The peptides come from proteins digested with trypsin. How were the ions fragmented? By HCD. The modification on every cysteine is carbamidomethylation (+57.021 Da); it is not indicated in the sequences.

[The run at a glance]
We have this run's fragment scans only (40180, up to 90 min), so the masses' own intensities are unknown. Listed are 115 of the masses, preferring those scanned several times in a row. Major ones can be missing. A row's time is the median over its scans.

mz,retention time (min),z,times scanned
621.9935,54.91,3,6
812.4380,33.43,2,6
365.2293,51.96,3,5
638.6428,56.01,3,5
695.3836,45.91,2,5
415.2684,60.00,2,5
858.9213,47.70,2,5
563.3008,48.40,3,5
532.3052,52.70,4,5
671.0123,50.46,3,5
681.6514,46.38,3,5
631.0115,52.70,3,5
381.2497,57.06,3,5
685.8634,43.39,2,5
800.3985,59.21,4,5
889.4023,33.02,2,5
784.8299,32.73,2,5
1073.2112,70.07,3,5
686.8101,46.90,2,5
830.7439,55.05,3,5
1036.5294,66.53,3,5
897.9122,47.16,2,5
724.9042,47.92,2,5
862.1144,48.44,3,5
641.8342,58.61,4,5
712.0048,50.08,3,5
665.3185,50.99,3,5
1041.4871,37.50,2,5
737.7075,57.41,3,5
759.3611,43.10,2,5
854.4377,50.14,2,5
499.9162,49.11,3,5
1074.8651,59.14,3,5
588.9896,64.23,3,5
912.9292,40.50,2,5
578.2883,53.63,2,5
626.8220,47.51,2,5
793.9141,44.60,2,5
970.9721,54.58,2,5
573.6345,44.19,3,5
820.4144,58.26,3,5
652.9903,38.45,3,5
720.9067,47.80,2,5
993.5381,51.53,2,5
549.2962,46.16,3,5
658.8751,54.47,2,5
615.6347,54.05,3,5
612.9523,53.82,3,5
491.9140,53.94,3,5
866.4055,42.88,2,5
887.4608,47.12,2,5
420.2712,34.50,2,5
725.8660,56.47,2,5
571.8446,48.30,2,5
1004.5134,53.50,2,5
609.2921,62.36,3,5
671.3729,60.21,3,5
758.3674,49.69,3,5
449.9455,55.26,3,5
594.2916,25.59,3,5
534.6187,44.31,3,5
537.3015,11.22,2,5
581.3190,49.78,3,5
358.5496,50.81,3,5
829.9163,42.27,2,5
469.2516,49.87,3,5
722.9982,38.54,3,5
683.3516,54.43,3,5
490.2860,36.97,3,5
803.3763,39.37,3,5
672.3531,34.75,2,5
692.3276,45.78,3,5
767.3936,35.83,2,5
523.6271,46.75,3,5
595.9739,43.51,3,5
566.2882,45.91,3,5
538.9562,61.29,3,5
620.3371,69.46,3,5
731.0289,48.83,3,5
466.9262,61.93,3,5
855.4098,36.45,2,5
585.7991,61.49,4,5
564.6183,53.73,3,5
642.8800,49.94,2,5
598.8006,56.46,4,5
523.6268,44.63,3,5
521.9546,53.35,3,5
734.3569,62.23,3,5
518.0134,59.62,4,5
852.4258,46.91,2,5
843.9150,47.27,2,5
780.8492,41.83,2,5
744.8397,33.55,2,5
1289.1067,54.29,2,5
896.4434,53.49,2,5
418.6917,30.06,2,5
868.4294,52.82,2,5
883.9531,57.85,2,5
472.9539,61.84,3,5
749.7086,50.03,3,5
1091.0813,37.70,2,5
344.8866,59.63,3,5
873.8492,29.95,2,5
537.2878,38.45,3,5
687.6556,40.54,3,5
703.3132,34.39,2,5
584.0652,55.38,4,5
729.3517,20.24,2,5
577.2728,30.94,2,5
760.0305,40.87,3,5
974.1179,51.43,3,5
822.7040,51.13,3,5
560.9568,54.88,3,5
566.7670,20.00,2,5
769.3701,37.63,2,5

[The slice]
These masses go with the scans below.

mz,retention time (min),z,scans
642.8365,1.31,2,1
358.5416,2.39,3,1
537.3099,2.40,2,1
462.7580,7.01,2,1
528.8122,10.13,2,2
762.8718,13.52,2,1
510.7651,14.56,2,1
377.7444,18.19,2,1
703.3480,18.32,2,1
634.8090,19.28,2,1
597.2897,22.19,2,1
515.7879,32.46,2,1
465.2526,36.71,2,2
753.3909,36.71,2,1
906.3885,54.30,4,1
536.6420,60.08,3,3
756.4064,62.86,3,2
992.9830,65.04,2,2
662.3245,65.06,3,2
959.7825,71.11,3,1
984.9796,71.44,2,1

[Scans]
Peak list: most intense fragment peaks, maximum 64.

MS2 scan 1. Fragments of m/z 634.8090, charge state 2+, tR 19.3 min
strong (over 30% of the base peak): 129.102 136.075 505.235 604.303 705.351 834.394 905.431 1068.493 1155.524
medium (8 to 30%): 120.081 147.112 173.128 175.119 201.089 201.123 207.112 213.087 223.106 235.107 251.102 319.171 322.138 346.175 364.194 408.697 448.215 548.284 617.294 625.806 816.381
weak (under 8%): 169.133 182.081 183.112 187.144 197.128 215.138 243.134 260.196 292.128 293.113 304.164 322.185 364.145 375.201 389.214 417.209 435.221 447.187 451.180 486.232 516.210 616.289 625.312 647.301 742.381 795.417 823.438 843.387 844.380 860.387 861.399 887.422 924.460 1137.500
ID: ISYAETVGESGR
Confidence: near certain
Marked peaks:
* 136.075 = imm. Y
* 173.128 = a2
* 175.119 = y1
* 183.112 = b2-H2O
* 201.089 = AE internal
* 201.123 = b2
* 207.112 = YA-CO internal
* 223.106 = SY-CO internal
* 235.107 = YA internal
* 251.102 = SY internal
* 319.171 = y3
* 322.138 = SYA internal
* 346.175 = b3-H2O
* 408.697 = y8-H2O(2+)
* 417.209 = b4-H2O
* 435.221 = b4
* 448.215 = y4
* 451.180 = SYAE internal
* 505.235 = y5
* 604.303 = y6
* 625.806 = prec-H2O(2+)
* 647.301 = b6-H2O
* 705.351 = y7
* 816.381 = y8-H2O
* 834.394 = y8
* 887.422 = y9-H2O
* 905.431 = y9
* 1068.493 = y10
* 1155.524 = y11

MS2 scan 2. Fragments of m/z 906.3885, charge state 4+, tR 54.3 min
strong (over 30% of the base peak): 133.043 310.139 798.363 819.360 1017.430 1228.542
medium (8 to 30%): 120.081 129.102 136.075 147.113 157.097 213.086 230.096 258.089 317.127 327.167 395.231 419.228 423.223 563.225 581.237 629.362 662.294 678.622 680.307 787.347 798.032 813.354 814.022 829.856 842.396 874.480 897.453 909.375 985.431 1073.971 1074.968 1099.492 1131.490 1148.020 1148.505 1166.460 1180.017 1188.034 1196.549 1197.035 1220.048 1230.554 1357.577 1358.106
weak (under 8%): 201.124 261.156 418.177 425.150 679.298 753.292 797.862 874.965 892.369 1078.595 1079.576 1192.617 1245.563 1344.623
ID: no reliable match

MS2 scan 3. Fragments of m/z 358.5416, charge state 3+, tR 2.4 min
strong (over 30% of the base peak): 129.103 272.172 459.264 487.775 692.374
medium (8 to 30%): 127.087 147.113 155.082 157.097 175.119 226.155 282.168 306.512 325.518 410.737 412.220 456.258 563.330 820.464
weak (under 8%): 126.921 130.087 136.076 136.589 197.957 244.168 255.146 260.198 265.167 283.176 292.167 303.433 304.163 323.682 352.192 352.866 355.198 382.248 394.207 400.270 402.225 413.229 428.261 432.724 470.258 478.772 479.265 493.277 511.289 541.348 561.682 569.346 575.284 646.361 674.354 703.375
ID: VGPKEYKPR
Confidence: near certain
Marked peaks:
* 127.087 = GP-CO internal
* 129.103 = a2
* 136.076 = imm. Y
* 136.589 = y2(2+)
* 155.082 = GP internal
* 157.097 = b2
* 175.119 = y1
* 226.155 = a3
* 255.146 = y2-NH3
* 272.172 = y2
* 282.168 = y4(2+)
* 283.176 = GPK internal
* 292.167 = YK internal
* 306.512 = y7(3+)
* 325.518 = y8(3+)
* 352.866 = prec-NH3(3+)
* 355.198 = PKE internal
* 382.248 = b4
* 400.270 = y3
* 402.225 = y6-NH3(2+)
* 410.737 = y6(2+)
* 412.220 = GPKE internal
* 459.264 = y7(2+)
* 478.772 = y8-H2O(2+)
* 479.265 = y8-NH3(2+)
* 487.775 = y8(2+)
* 493.277 = b5-H2O
* 511.289 = b5
* 563.330 = y4
* 646.361 = a6
* 674.354 = b6
* 692.374 = y5
* 820.464 = y6

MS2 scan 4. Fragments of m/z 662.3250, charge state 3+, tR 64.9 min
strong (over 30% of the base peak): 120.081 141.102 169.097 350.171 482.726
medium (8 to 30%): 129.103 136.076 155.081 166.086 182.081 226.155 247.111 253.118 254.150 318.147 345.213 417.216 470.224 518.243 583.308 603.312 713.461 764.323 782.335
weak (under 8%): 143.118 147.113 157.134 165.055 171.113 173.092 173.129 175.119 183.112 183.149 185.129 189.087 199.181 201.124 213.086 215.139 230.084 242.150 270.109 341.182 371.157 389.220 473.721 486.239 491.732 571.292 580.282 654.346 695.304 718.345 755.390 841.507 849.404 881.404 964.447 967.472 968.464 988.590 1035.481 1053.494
ID: VM[+15.9949]AVYDSVTAITDPGVPAY
Confidence: near certain
Marked peaks:
* 136.076 = imm. Y
* 182.081 = y1
* 183.112 = b2-CH4SO
* 247.111 = b2
* 253.118 = y2
* 254.150 = b3-CH4SO
* 270.109 = DPG internal
* 318.147 = b3
* 350.171 = y3
* 371.157 = TDPG internal
* 389.220 = a4
* 417.216 = b4
* 580.282 = b5
* 603.312 = y6
* 695.304 = b6
* 718.345 = y7
* 764.323 = b7-H2O
* 782.335 = b7
* 881.404 = b8
* 964.447 = b9-H2O
* 1035.481 = b10-H2O
* 1053.494 = b10

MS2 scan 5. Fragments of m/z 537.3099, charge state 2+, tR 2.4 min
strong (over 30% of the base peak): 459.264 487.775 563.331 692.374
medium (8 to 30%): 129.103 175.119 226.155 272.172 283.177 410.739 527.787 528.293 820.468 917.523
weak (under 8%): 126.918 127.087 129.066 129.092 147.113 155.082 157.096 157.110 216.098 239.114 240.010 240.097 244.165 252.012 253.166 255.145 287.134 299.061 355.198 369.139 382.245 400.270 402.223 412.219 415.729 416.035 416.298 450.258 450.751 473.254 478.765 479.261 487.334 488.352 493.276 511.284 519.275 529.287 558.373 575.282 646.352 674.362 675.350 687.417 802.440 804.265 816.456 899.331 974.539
The same neutral mass as scan 3, in a different charge state and at about the same time. Shared peaks include that scan's y2, y3, y4, y5, y6, y6(2+), y7(2+) and y8(2+).
ID: VGPKEYKPR
Confidence: near certain
Marked peaks:
* 127.087 = GP-CO internal
* 129.103 = a2
* 155.082 = GP internal
* 157.096 = b2
* 157.110 = y1-H2O
* 175.119 = y1
* 226.155 = a3
* 255.145 = y2-NH3
* 272.172 = y2
* 283.177 = GPK internal
* 355.198 = PKE internal
* 382.245 = b4
* 400.270 = y3
* 402.223 = y6-NH3(2+)
* 410.739 = y6(2+)
* 412.219 = GPKE internal
* 450.258 = b8(2+)
* 450.751 = y7-NH3(2+)
* 459.264 = y7(2+)
* 478.765 = y8-H2O(2+)
* 479.261 = y8-NH3(2+)
* 487.775 = y8(2+)
* 493.276 = b5-H2O
* 511.284 = b5
* 563.331 = y4
* 646.352 = PKEYK internal
* 675.350 = y5-NH3
* 692.374 = y5
* 802.440 = b7
* 820.468 = y6
* 917.523 = y7
* 974.539 = y8

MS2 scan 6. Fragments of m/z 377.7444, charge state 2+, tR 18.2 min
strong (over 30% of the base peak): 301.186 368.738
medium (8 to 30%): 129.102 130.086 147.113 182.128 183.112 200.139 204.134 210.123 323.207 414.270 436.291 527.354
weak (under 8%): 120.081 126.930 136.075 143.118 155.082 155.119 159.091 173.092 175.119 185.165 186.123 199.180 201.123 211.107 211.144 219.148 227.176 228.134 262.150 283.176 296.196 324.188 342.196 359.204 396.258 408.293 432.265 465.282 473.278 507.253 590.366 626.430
ID: QVILPGK
Confidence: near certain
Marked peaks:
* 129.102 = y1-H2O
* 130.086 = y1-NH3
* 147.113 = y1
* 155.082 = PG internal
* 186.123 = y2-H2O
* 199.180 = IL-CO internal
* 200.139 = a2
* 204.134 = y2
* 210.123 = b2-H2O
* 211.107 = b2-NH3
* 211.144 = LP internal
* 227.176 = IL internal
* 228.134 = b2
* 283.176 = y3-H2O
* 301.186 = y3
* 323.207 = b3-H2O
* 324.188 = b3-NH3
* 368.738 = prec-H2O(2+)
* 396.258 = y4-H2O
* 414.270 = y4
* 436.291 = b4-H2O
* 527.354 = y5
* 590.366 = b6-H2O

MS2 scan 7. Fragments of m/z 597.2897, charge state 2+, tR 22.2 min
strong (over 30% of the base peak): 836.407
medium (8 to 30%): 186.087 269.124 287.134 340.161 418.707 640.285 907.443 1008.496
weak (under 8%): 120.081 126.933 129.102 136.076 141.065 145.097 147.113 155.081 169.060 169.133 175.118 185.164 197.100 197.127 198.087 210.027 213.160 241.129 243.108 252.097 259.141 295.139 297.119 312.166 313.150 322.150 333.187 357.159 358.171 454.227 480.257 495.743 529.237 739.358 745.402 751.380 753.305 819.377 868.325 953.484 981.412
ID: ANTAPVCFGTR
Confidence: near certain
Marked peaks:
* 120.081 = imm. F
* 169.060 = b2-NH3
* 169.133 = PV-CO internal
* 175.118 = y1
* 186.087 = b2
* 197.127 = PV internal
* 259.141 = a3
* 269.124 = b3-H2O
* 287.134 = b3
* 333.187 = y3
* 340.161 = b4-H2O
* 357.159 = PVC internal
* 358.171 = b4
* 418.707 = y7(2+)
* 454.227 = y8(2+)
* 480.257 = y4
* 495.743 = y9-H2O(2+)
* 640.285 = y5
* 739.358 = y6
* 819.377 = y7-NH3
* 836.407 = y7
* 907.443 = y8
* 1008.496 = y9

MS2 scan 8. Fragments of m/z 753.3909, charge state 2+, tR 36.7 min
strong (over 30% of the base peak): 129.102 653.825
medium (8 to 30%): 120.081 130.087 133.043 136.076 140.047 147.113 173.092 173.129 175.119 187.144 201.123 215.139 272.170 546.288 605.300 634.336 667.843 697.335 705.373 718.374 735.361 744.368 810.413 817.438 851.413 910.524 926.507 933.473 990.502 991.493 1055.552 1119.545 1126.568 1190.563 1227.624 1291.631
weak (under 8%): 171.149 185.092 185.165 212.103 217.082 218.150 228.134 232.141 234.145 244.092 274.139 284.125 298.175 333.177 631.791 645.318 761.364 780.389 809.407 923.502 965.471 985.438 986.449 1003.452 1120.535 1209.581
ID: TLTAEGDLAAQIM[+15.9949]R
Confidence: very likely
Marked peaks:
* 175.119 = y1
* 187.144 = a2
* 215.139 = b2
* 298.175 = b3-H2O
* 634.336 = y5
* 705.373 = y6
* 926.507 = y9-CH4SO
* 933.473 = y8
* 990.502 = y9
* 1055.552 = y10-CH4SO
* 1119.545 = y10
* 1227.624 = y12-CH4SO
* 1291.631 = y12

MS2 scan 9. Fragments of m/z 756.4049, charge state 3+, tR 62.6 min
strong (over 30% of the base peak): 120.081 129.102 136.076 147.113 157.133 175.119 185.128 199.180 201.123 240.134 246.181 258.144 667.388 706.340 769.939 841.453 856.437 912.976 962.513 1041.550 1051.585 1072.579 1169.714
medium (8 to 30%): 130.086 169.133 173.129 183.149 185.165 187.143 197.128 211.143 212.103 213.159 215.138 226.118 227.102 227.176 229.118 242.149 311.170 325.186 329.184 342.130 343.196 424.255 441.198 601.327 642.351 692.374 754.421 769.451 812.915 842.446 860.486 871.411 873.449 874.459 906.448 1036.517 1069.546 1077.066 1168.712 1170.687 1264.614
ID: LSEIGQQDVVFPISSPVAPAGR
Confidence: very likely
Runners-up: IAGTVLSDPELRPQWEVEVK with an M+1 precursor - long shot
More than one sequence is compatible with the scan.
Marked peaks (top candidate):
* 120.081 = imm. F
* 173.129 = a2
* 175.119 = y1
* 201.123 = b2
* 226.118 = PAG internal
* 240.134 = APA internal
* 667.388 = y7
* 754.421 = y8
* 841.453 = y9
* 871.411 = b8
* 912.976 = y18(2+)
* 1041.550 = a10
* 1051.585 = y11
* 1069.546 = b10

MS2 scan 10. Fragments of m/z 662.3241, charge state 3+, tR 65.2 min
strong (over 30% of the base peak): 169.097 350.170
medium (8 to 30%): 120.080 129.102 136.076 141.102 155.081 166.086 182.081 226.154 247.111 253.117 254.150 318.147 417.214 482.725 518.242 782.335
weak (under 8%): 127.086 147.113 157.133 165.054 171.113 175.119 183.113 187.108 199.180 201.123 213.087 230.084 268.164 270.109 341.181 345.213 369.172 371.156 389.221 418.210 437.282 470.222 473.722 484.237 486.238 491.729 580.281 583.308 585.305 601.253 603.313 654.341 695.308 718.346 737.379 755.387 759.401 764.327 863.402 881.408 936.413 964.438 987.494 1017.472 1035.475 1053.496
The same precursor as scan 4 and at about the same time. The peaks in common include that scan's b7, b8, b10, y1, y2, y3, y6 and y7.
ID: VM[+15.9949]AVYDSVTAITDPGVPAY
Confidence: near certain
Marked peaks:
* 127.086 = PG-CO internal
* 136.076 = imm. Y
* 141.102 = PA-CO internal
* 155.081 = PG internal
* 169.097 = PA internal
* 171.113 = AV internal
* 182.081 = y1
* 183.113 = b2-CH4SO
* 187.108 = SV internal
* 201.123 = VT internal
* 213.087 = DP internal
* 247.111 = b2
* 253.117 = y2
* 254.150 = b3-CH4SO
* 268.164 = VPA internal
* 270.109 = DPG internal
* 318.147 = b3
* 350.170 = y3
* 371.156 = TDPG internal
* 389.221 = a4
* 417.214 = b4
* 580.281 = b5
* 603.313 = y6
* 695.308 = b6
* 718.346 = y7
* 764.327 = b7-H2O
* 782.335 = b7
* 863.402 = b8-H2O
* 881.408 = b8
* 964.438 = b9-H2O
* 1035.475 = b10-H2O
* 1053.496 = b10

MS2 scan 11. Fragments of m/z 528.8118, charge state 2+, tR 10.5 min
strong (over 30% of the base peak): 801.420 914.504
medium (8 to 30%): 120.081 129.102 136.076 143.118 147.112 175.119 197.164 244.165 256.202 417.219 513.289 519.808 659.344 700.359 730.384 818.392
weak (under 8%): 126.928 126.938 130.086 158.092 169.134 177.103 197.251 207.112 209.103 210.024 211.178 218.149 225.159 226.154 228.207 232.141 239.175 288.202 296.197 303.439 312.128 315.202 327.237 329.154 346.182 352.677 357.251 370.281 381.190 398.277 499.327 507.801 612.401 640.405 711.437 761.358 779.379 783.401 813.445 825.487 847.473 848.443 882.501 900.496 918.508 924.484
ID: K[+14.0157]LAAEIANGR
Confidence: toss-up
Runners-up: K[+14.0157]LAAELANGR - toss-up
I/L variants: identical fragment masses.
Marked peaks (top candidate):
* 158.092 = y1-NH3
* 175.119 = y1
* 228.207 = a2
* 232.141 = y2
* 239.175 = b2-NH3
* 256.202 = b2
* 327.237 = b3
* 329.154 = y3-NH3
* 346.182 = y3
* 370.281 = a4
* 398.277 = b4
* 417.219 = y4
* 519.808 = prec-H2O(2+)
* 640.405 = b6
* 659.344 = y6
* 711.437 = b7
* 730.384 = y7
* 783.401 = y8-H2O
* 801.420 = y8
* 825.487 = b8
* 882.501 = b9
* 914.504 = y9

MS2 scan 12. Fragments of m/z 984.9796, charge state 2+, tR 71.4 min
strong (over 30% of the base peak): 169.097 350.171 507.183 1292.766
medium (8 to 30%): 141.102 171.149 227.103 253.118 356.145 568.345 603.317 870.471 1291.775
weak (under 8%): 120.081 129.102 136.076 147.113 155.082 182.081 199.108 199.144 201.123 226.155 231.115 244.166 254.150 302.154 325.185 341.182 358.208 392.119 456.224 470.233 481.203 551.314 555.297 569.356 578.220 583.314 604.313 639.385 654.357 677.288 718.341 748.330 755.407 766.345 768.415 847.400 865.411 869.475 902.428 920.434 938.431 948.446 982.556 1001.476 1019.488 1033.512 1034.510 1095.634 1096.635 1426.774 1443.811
Against scan 10, this peptide measures about 16.01 Da lighter. Shared peaks include that scan's y1, y2, y3, y6 and y7. Shifted by that mass: scan 10's b7 to 766.345, b8 to 865.411.
ID: VMAVYDSVTAITDPGVPAY
Confidence: near certain
Marked peaks:
* 136.076 = imm. Y
* 182.081 = y1
* 231.115 = b2
* 253.118 = y2
* 254.150 = PGV internal
* 302.154 = b3
* 325.185 = GVPA internal
* 350.171 = y3
* 603.317 = y6
* 718.341 = y7
* 748.330 = b7-H2O
* 766.345 = b7
* 847.400 = b8-H2O
* 865.411 = b8
* 948.446 = b9-H2O
* 1019.488 = b10-H2O

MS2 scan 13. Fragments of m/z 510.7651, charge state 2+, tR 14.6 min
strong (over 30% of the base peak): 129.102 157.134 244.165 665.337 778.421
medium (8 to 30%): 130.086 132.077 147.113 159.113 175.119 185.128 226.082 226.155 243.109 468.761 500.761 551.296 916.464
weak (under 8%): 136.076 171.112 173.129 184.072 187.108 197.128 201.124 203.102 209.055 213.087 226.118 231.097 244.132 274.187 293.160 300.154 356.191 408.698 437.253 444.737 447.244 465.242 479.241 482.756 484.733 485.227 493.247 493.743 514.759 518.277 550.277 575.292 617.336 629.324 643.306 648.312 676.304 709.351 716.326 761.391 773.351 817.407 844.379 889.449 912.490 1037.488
ID: NQLNNYVR
Confidence: very likely
Marked peaks:
* 136.076 = imm. Y
* 175.119 = y1
* 226.082 = b2-NH3
* 243.109 = b2
* 274.187 = y2
* 356.191 = b3
* 437.253 = y3
* 551.296 = y4
* 648.312 = y5-NH3
* 665.337 = y5
* 761.391 = y6-NH3
* 778.421 = y6
* 889.449 = y7-NH3

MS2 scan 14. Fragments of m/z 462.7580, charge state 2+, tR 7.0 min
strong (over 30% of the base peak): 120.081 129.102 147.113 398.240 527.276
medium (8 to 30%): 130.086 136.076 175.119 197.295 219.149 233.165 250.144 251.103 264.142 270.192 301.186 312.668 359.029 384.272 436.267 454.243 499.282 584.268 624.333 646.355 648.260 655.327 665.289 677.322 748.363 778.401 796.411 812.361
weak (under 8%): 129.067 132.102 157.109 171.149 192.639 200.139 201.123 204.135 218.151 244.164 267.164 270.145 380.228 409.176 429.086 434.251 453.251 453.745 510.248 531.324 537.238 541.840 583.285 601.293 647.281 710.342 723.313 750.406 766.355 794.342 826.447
ID: RLPCPPGK
Confidence: near certain
Marked peaks:
* 129.102 = y1-H2O
* 130.086 = y1-NH3
* 147.113 = y1
* 204.135 = y2
* 264.142 = b4(2+)
* 270.192 = b2
* 301.186 = y3
* 312.668 = b5(2+)
* 380.228 = y4-H2O
* 398.240 = y4
* 454.243 = prec-NH3(2+)
* 499.282 = a4
* 510.248 = b4-NH3
* 527.276 = b4
* 624.333 = b5
* 655.327 = y6
* 750.406 = a7
* 778.401 = b7

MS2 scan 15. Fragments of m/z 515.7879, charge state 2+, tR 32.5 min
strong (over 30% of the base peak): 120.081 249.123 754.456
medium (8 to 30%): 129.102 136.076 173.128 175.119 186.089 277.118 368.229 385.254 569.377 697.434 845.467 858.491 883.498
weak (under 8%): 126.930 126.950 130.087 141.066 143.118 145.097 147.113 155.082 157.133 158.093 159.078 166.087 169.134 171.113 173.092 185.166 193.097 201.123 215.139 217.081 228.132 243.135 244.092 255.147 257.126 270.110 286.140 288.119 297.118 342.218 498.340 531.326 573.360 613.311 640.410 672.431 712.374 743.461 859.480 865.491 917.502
ID: FEGGAAIPLR
Confidence: near certain
Marked peaks:
* 120.081 = imm. F
* 158.093 = y1-NH3
* 175.119 = y1
* 244.092 = EGG internal
* 249.123 = a2
* 257.126 = GGAA internal
* 277.118 = b2
* 368.229 = y3-NH3
* 385.254 = y3
* 498.340 = y4
* 569.377 = y5
* 640.410 = y6
* 697.434 = y7
* 754.456 = y8
* 865.491 = y9-H2O
* 883.498 = y9

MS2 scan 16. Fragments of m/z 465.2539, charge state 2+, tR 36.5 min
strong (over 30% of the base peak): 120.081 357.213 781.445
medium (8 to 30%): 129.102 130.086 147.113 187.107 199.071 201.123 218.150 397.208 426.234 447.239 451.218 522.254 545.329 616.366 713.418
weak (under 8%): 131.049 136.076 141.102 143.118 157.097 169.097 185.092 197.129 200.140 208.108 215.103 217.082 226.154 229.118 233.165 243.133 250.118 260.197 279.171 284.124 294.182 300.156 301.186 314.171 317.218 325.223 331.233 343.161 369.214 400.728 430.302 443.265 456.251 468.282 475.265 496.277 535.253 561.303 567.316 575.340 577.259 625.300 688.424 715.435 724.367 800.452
ID: [+42.0106]-SSPADLVAK
Confidence: very likely
Marked peaks:
* 129.102 = y1-H2O
* 130.086 = y1-NH3
* 147.113 = y1
* 199.071 = b2-H2O
* 200.140 = y2-H2O
* 201.123 = y2-NH3
* 217.082 = b2
* 218.150 = y2
* 284.124 = PAD internal
* 300.156 = ADL internal
* 317.218 = y3
* 357.213 = y7(2+)
* 397.208 = PADL internal
* 400.728 = y8(2+)
* 430.302 = y4
* 496.277 = PADLV internal
* 545.329 = y5
* 567.316 = PADLVA internal
* 616.366 = y6
* 713.418 = y7
* 800.452 = y8

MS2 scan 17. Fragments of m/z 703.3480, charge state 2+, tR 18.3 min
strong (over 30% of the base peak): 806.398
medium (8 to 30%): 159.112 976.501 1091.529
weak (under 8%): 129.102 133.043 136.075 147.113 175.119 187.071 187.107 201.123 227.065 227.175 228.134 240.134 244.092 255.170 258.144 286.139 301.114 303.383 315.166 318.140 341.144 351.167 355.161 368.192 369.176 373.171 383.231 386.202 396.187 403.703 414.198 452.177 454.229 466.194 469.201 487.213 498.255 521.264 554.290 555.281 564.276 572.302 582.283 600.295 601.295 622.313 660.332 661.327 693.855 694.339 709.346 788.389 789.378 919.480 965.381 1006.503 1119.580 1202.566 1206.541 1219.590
ID: SVQDGLPSTSTSAR
Confidence: near certain
Marked peaks:
* 159.112 = a2
* 175.119 = y1
* 187.107 = b2
* 228.134 = VQ internal
* 244.092 = QD internal
* 286.139 = DGL internal
* 301.114 = QDG internal
* 315.166 = b3
* 373.171 = PSTS internal
* 403.703 = y8(2+)
* 414.198 = QDGL internal
* 469.201 = b5-H2O
* 487.213 = b5
* 521.264 = y5
* 572.302 = a6
* 582.283 = b6-H2O
* 600.295 = b6
* 601.295 = y12-H2O(2+)
* 622.313 = y6
* 694.339 = prec-H2O(2+)
* 709.346 = y7
* 788.389 = y8-H2O
* 789.378 = y8-NH3
* 806.398 = y8
* 919.480 = y9
* 976.501 = y10
* 1091.529 = y11
* 1202.566 = y12-NH3
* 1219.590 = y12

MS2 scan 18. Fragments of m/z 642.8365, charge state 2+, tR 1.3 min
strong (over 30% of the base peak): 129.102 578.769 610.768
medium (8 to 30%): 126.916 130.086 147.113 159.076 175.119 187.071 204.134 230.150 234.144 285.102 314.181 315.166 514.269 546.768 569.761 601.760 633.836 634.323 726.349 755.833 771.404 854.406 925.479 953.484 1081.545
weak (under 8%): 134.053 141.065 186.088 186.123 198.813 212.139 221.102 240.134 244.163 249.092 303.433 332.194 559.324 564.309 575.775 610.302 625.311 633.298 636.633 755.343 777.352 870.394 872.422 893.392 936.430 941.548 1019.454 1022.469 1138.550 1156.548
ID: GTAQRPN[+0.9840]GAVQGK
Confidence: near certain
Marked peaks:
* 129.102 = y1-H2O
* 130.086 = y1-NH3
* 141.065 = b2-H2O
* 147.113 = y1
* 159.076 = b2
* 186.123 = y2-H2O
* 204.134 = y2
* 314.181 = y3-H2O
* 315.166 = y3-NH3
* 332.194 = y3
* 514.269 = b5
* 559.324 = y6
* 633.836 = prec-H2O(2+)
* 634.323 = prec-NH3(2+)
* 726.349 = b7
* 771.404 = y8
* 854.406 = b9
* 925.479 = a10
* 953.484 = b10
* 1081.545 = b11
* 1138.550 = b12

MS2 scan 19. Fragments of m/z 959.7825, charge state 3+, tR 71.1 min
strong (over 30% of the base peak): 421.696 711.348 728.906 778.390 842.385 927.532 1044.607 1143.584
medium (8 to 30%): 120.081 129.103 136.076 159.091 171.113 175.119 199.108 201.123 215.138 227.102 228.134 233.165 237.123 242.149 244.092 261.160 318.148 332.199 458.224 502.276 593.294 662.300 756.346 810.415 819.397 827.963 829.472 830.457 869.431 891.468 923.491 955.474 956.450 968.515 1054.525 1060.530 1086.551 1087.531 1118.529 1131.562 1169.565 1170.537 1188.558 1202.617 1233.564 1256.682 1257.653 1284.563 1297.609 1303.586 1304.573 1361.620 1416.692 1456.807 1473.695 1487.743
ID: GSAPDSTTGQEGTITLQDYLPEM[+15.9949]FFR
Confidence: very likely
Marked peaks:
* 120.081 = imm. F
* 136.076 = imm. Y
* 175.119 = y1
* 421.696 = y6(2+)
* 458.224 = TLQD internal
* 778.390 = y6-CH4SO
* 842.385 = y6
* 891.468 = y7-CH4SO
* 955.474 = y7
* 1118.529 = y8
* 1169.565 = y9-CH4SO
* 1233.564 = y9
* 1284.563 = b14-H2O
* 1361.620 = y10

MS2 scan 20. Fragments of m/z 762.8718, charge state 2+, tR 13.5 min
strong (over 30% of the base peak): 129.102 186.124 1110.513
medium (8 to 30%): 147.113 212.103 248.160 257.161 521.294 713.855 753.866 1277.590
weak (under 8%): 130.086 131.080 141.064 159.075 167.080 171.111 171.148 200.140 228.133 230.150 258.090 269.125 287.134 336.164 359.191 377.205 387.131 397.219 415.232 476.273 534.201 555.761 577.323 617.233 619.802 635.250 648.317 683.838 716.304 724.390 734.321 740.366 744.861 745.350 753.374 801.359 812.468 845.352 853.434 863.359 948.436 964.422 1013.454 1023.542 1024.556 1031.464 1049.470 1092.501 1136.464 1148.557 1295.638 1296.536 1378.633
ID: GTAGKPCEFTVETK
Confidence: near certain
Marked peaks:
* 129.102 = y1-H2O
* 130.086 = y1-NH3
* 131.080 = a2
* 141.064 = b2-H2O
* 147.113 = y1
* 159.075 = b2
* 186.124 = GK internal
* 212.103 = b3-H2O
* 230.150 = y2-H2O
* 248.160 = y2
* 257.161 = AGK internal
* 258.090 = PC internal
* 269.125 = b4-H2O
* 287.134 = b4
* 359.191 = y3-H2O
* 377.205 = y3
* 387.131 = PCE internal
* 397.219 = b5-H2O
* 415.232 = b5
* 476.273 = y4
* 534.201 = PCEF internal
* 555.761 = y9(2+)
* 577.323 = y5
* 619.802 = y10(2+)
* 635.250 = PCEFT internal
* 648.317 = y11(2+)
* 683.838 = y12(2+)
* 724.390 = y6
* 734.321 = PCEFTV internal
* 753.866 = prec-H2O(2+)
* 801.359 = b8
* 853.434 = y7
* 948.436 = b9
* 1013.454 = y8
* 1031.464 = b10-H2O
* 1049.470 = b10
* 1092.501 = y9-H2O
* 1110.513 = y9
* 1148.557 = b11
* 1277.590 = b12
* 1295.638 = y11
* 1378.633 = b13

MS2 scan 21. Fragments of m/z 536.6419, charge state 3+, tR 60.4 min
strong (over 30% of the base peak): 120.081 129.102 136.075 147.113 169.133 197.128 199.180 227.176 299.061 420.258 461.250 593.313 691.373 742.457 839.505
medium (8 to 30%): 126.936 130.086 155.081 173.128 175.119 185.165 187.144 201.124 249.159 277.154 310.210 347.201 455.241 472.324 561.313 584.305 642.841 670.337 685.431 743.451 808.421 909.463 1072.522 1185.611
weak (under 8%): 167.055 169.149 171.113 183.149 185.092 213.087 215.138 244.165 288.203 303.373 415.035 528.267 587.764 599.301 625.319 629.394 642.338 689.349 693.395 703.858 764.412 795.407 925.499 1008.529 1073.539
ID: LLPVLYTDGLKM[+15.9949]TK
Confidence: near certain
Marked peaks:
* 129.102 = y1-H2O
* 130.086 = y1-NH3
* 136.075 = imm. Y
* 147.113 = y1
* 199.180 = a2
* 227.176 = b2
* 310.210 = LPV internal
* 347.201 = y6(2+)
* 455.241 = y8(2+)
* 461.250 = y12(3+)
* 561.313 = y10-CH4SO(2+)
* 584.305 = y10-H2O(2+)
* 593.313 = y10(2+)
* 629.394 = y6-CH4SO
* 642.841 = y11(2+)
* 689.349 = PVLYTD internal
* 691.373 = y12(2+)
* 693.395 = y6
* 808.421 = y7
* 909.463 = y8
* 1008.529 = y9-CH4SO
* 1072.522 = y9
* 1185.611 = y10

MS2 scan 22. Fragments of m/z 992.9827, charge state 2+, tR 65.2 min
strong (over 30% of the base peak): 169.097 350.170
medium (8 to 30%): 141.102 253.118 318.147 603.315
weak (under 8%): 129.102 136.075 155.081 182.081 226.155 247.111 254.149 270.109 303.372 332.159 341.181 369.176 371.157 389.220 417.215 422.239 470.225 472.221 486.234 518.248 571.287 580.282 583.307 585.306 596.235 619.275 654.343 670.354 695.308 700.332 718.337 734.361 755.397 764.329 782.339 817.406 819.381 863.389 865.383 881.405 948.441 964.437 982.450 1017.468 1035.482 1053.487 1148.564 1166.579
Same neutral mass as scan 10, in a different charge state and at about the same time. Shared peaks include that scan's b7, b8, b10, y1, y2, y3, y6 and y7.
ID: VM[+15.9949]AVYDSVTAITDPGVPAY
Confidence: near certain
Marked peaks:
* 136.075 = imm. Y
* 141.102 = PA-CO internal
* 155.081 = PG internal
* 169.097 = PA internal
* 182.081 = y1
* 247.111 = b2
* 253.118 = y2
* 254.149 = b3-CH4SO
* 270.109 = DPG internal
* 318.147 = b3
* 332.159 = y3-H2O
* 350.170 = y3
* 369.176 = DPGV internal
* 371.157 = TDPG internal
* 389.220 = a4
* 417.215 = b4
* 422.239 = PGVPA internal
* 580.282 = b5
* 603.315 = y6
* 695.308 = b6
* 700.332 = y7-H2O
* 718.337 = y7
* 764.329 = b7-H2O
* 782.339 = b7
* 817.406 = b8-CH4SO
* 819.381 = y8
* 863.389 = b8-H2O
* 881.405 = b8
* 964.437 = b9-H2O
* 982.450 = b9
* 1035.482 = b10-H2O
* 1053.487 = b10
* 1148.564 = b11-H2O
* 1166.579 = b11

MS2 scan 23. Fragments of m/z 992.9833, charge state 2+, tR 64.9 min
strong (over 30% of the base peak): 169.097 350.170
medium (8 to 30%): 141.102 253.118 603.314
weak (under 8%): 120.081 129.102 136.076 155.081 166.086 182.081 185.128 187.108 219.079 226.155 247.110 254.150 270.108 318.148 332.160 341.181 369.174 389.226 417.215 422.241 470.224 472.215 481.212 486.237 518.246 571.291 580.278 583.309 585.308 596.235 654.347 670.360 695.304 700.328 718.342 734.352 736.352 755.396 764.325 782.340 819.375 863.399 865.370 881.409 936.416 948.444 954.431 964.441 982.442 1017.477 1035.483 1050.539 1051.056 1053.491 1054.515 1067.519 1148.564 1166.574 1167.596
The same neutral mass as scan 4, at another charge and at about the same time. Recurring here: scan 4's b7, b8, b10, y1, y2, y3, y6 and y7.
ID: VM[+15.9949]AVYDSVTAITDPGVPAY
Confidence: near certain
Marked peaks:
* 136.076 = imm. Y
* 141.102 = PA-CO internal
* 155.081 = PG internal
* 169.097 = PA internal
* 182.081 = y1
* 185.128 = AI internal
* 187.108 = SV internal
* 219.079 = M[+15.9949]A internal
* 247.110 = b2
* 253.118 = y2
* 254.150 = b3-CH4SO
* 270.108 = DPG internal
* 318.148 = b3
* 332.160 = y3-H2O
* 350.170 = y3
* 369.174 = DPGV internal
* 417.215 = b4
* 422.241 = PGVPA internal
* 481.212 = M[+15.9949]AVY internal
* 580.278 = b5
* 603.314 = y6
* 695.304 = b6
* 700.328 = y7-H2O
* 718.342 = y7
* 764.325 = b7-H2O
* 782.340 = b7
* 863.399 = b8-H2O
* 881.409 = b8
* 964.441 = b9-H2O
* 1035.483 = b10-H2O
* 1053.491 = b10
* 1148.564 = b11-H2O
* 1166.574 = b11

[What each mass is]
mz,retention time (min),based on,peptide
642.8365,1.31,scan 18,GTAQRPN[+0.9840]GAVQGK
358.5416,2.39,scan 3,VGPKEYKPR
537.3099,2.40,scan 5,VGPKEYKPR
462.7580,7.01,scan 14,RLPCPPGK
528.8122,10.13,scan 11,K[+14.0157]LAAEIANGR (I or L uncertain)
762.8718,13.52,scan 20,GTAGKPCEFTVETK
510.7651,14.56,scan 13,NQLNNYVR
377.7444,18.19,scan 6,QVILPGK
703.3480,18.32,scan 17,SVQDGLPSTSTSAR
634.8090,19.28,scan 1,ISYAETVGESGR
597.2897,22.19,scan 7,ANTAPVCFGTR
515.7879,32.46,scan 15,FEGGAAIPLR
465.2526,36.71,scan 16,[+42.0106]-SSPADLVAK
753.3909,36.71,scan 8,TLTAEGDLAAQIM[+15.9949]R
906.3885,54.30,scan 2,unassigned
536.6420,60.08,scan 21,LLPVLYTDGLKM[+15.9949]TK
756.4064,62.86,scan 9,LSEIGQQDVVFPISSPVAPAGR
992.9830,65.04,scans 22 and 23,VM[+15.9949]AVYDSVTAITDPGVPAY
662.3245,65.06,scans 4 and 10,VM[+15.9949]AVYDSVTAITDPGVPAY
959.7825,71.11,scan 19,GSAPDSTTGQEGTITLQDYLPEM[+15.9949]FFR
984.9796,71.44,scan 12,VMAVYDSVTAITDPGVPAY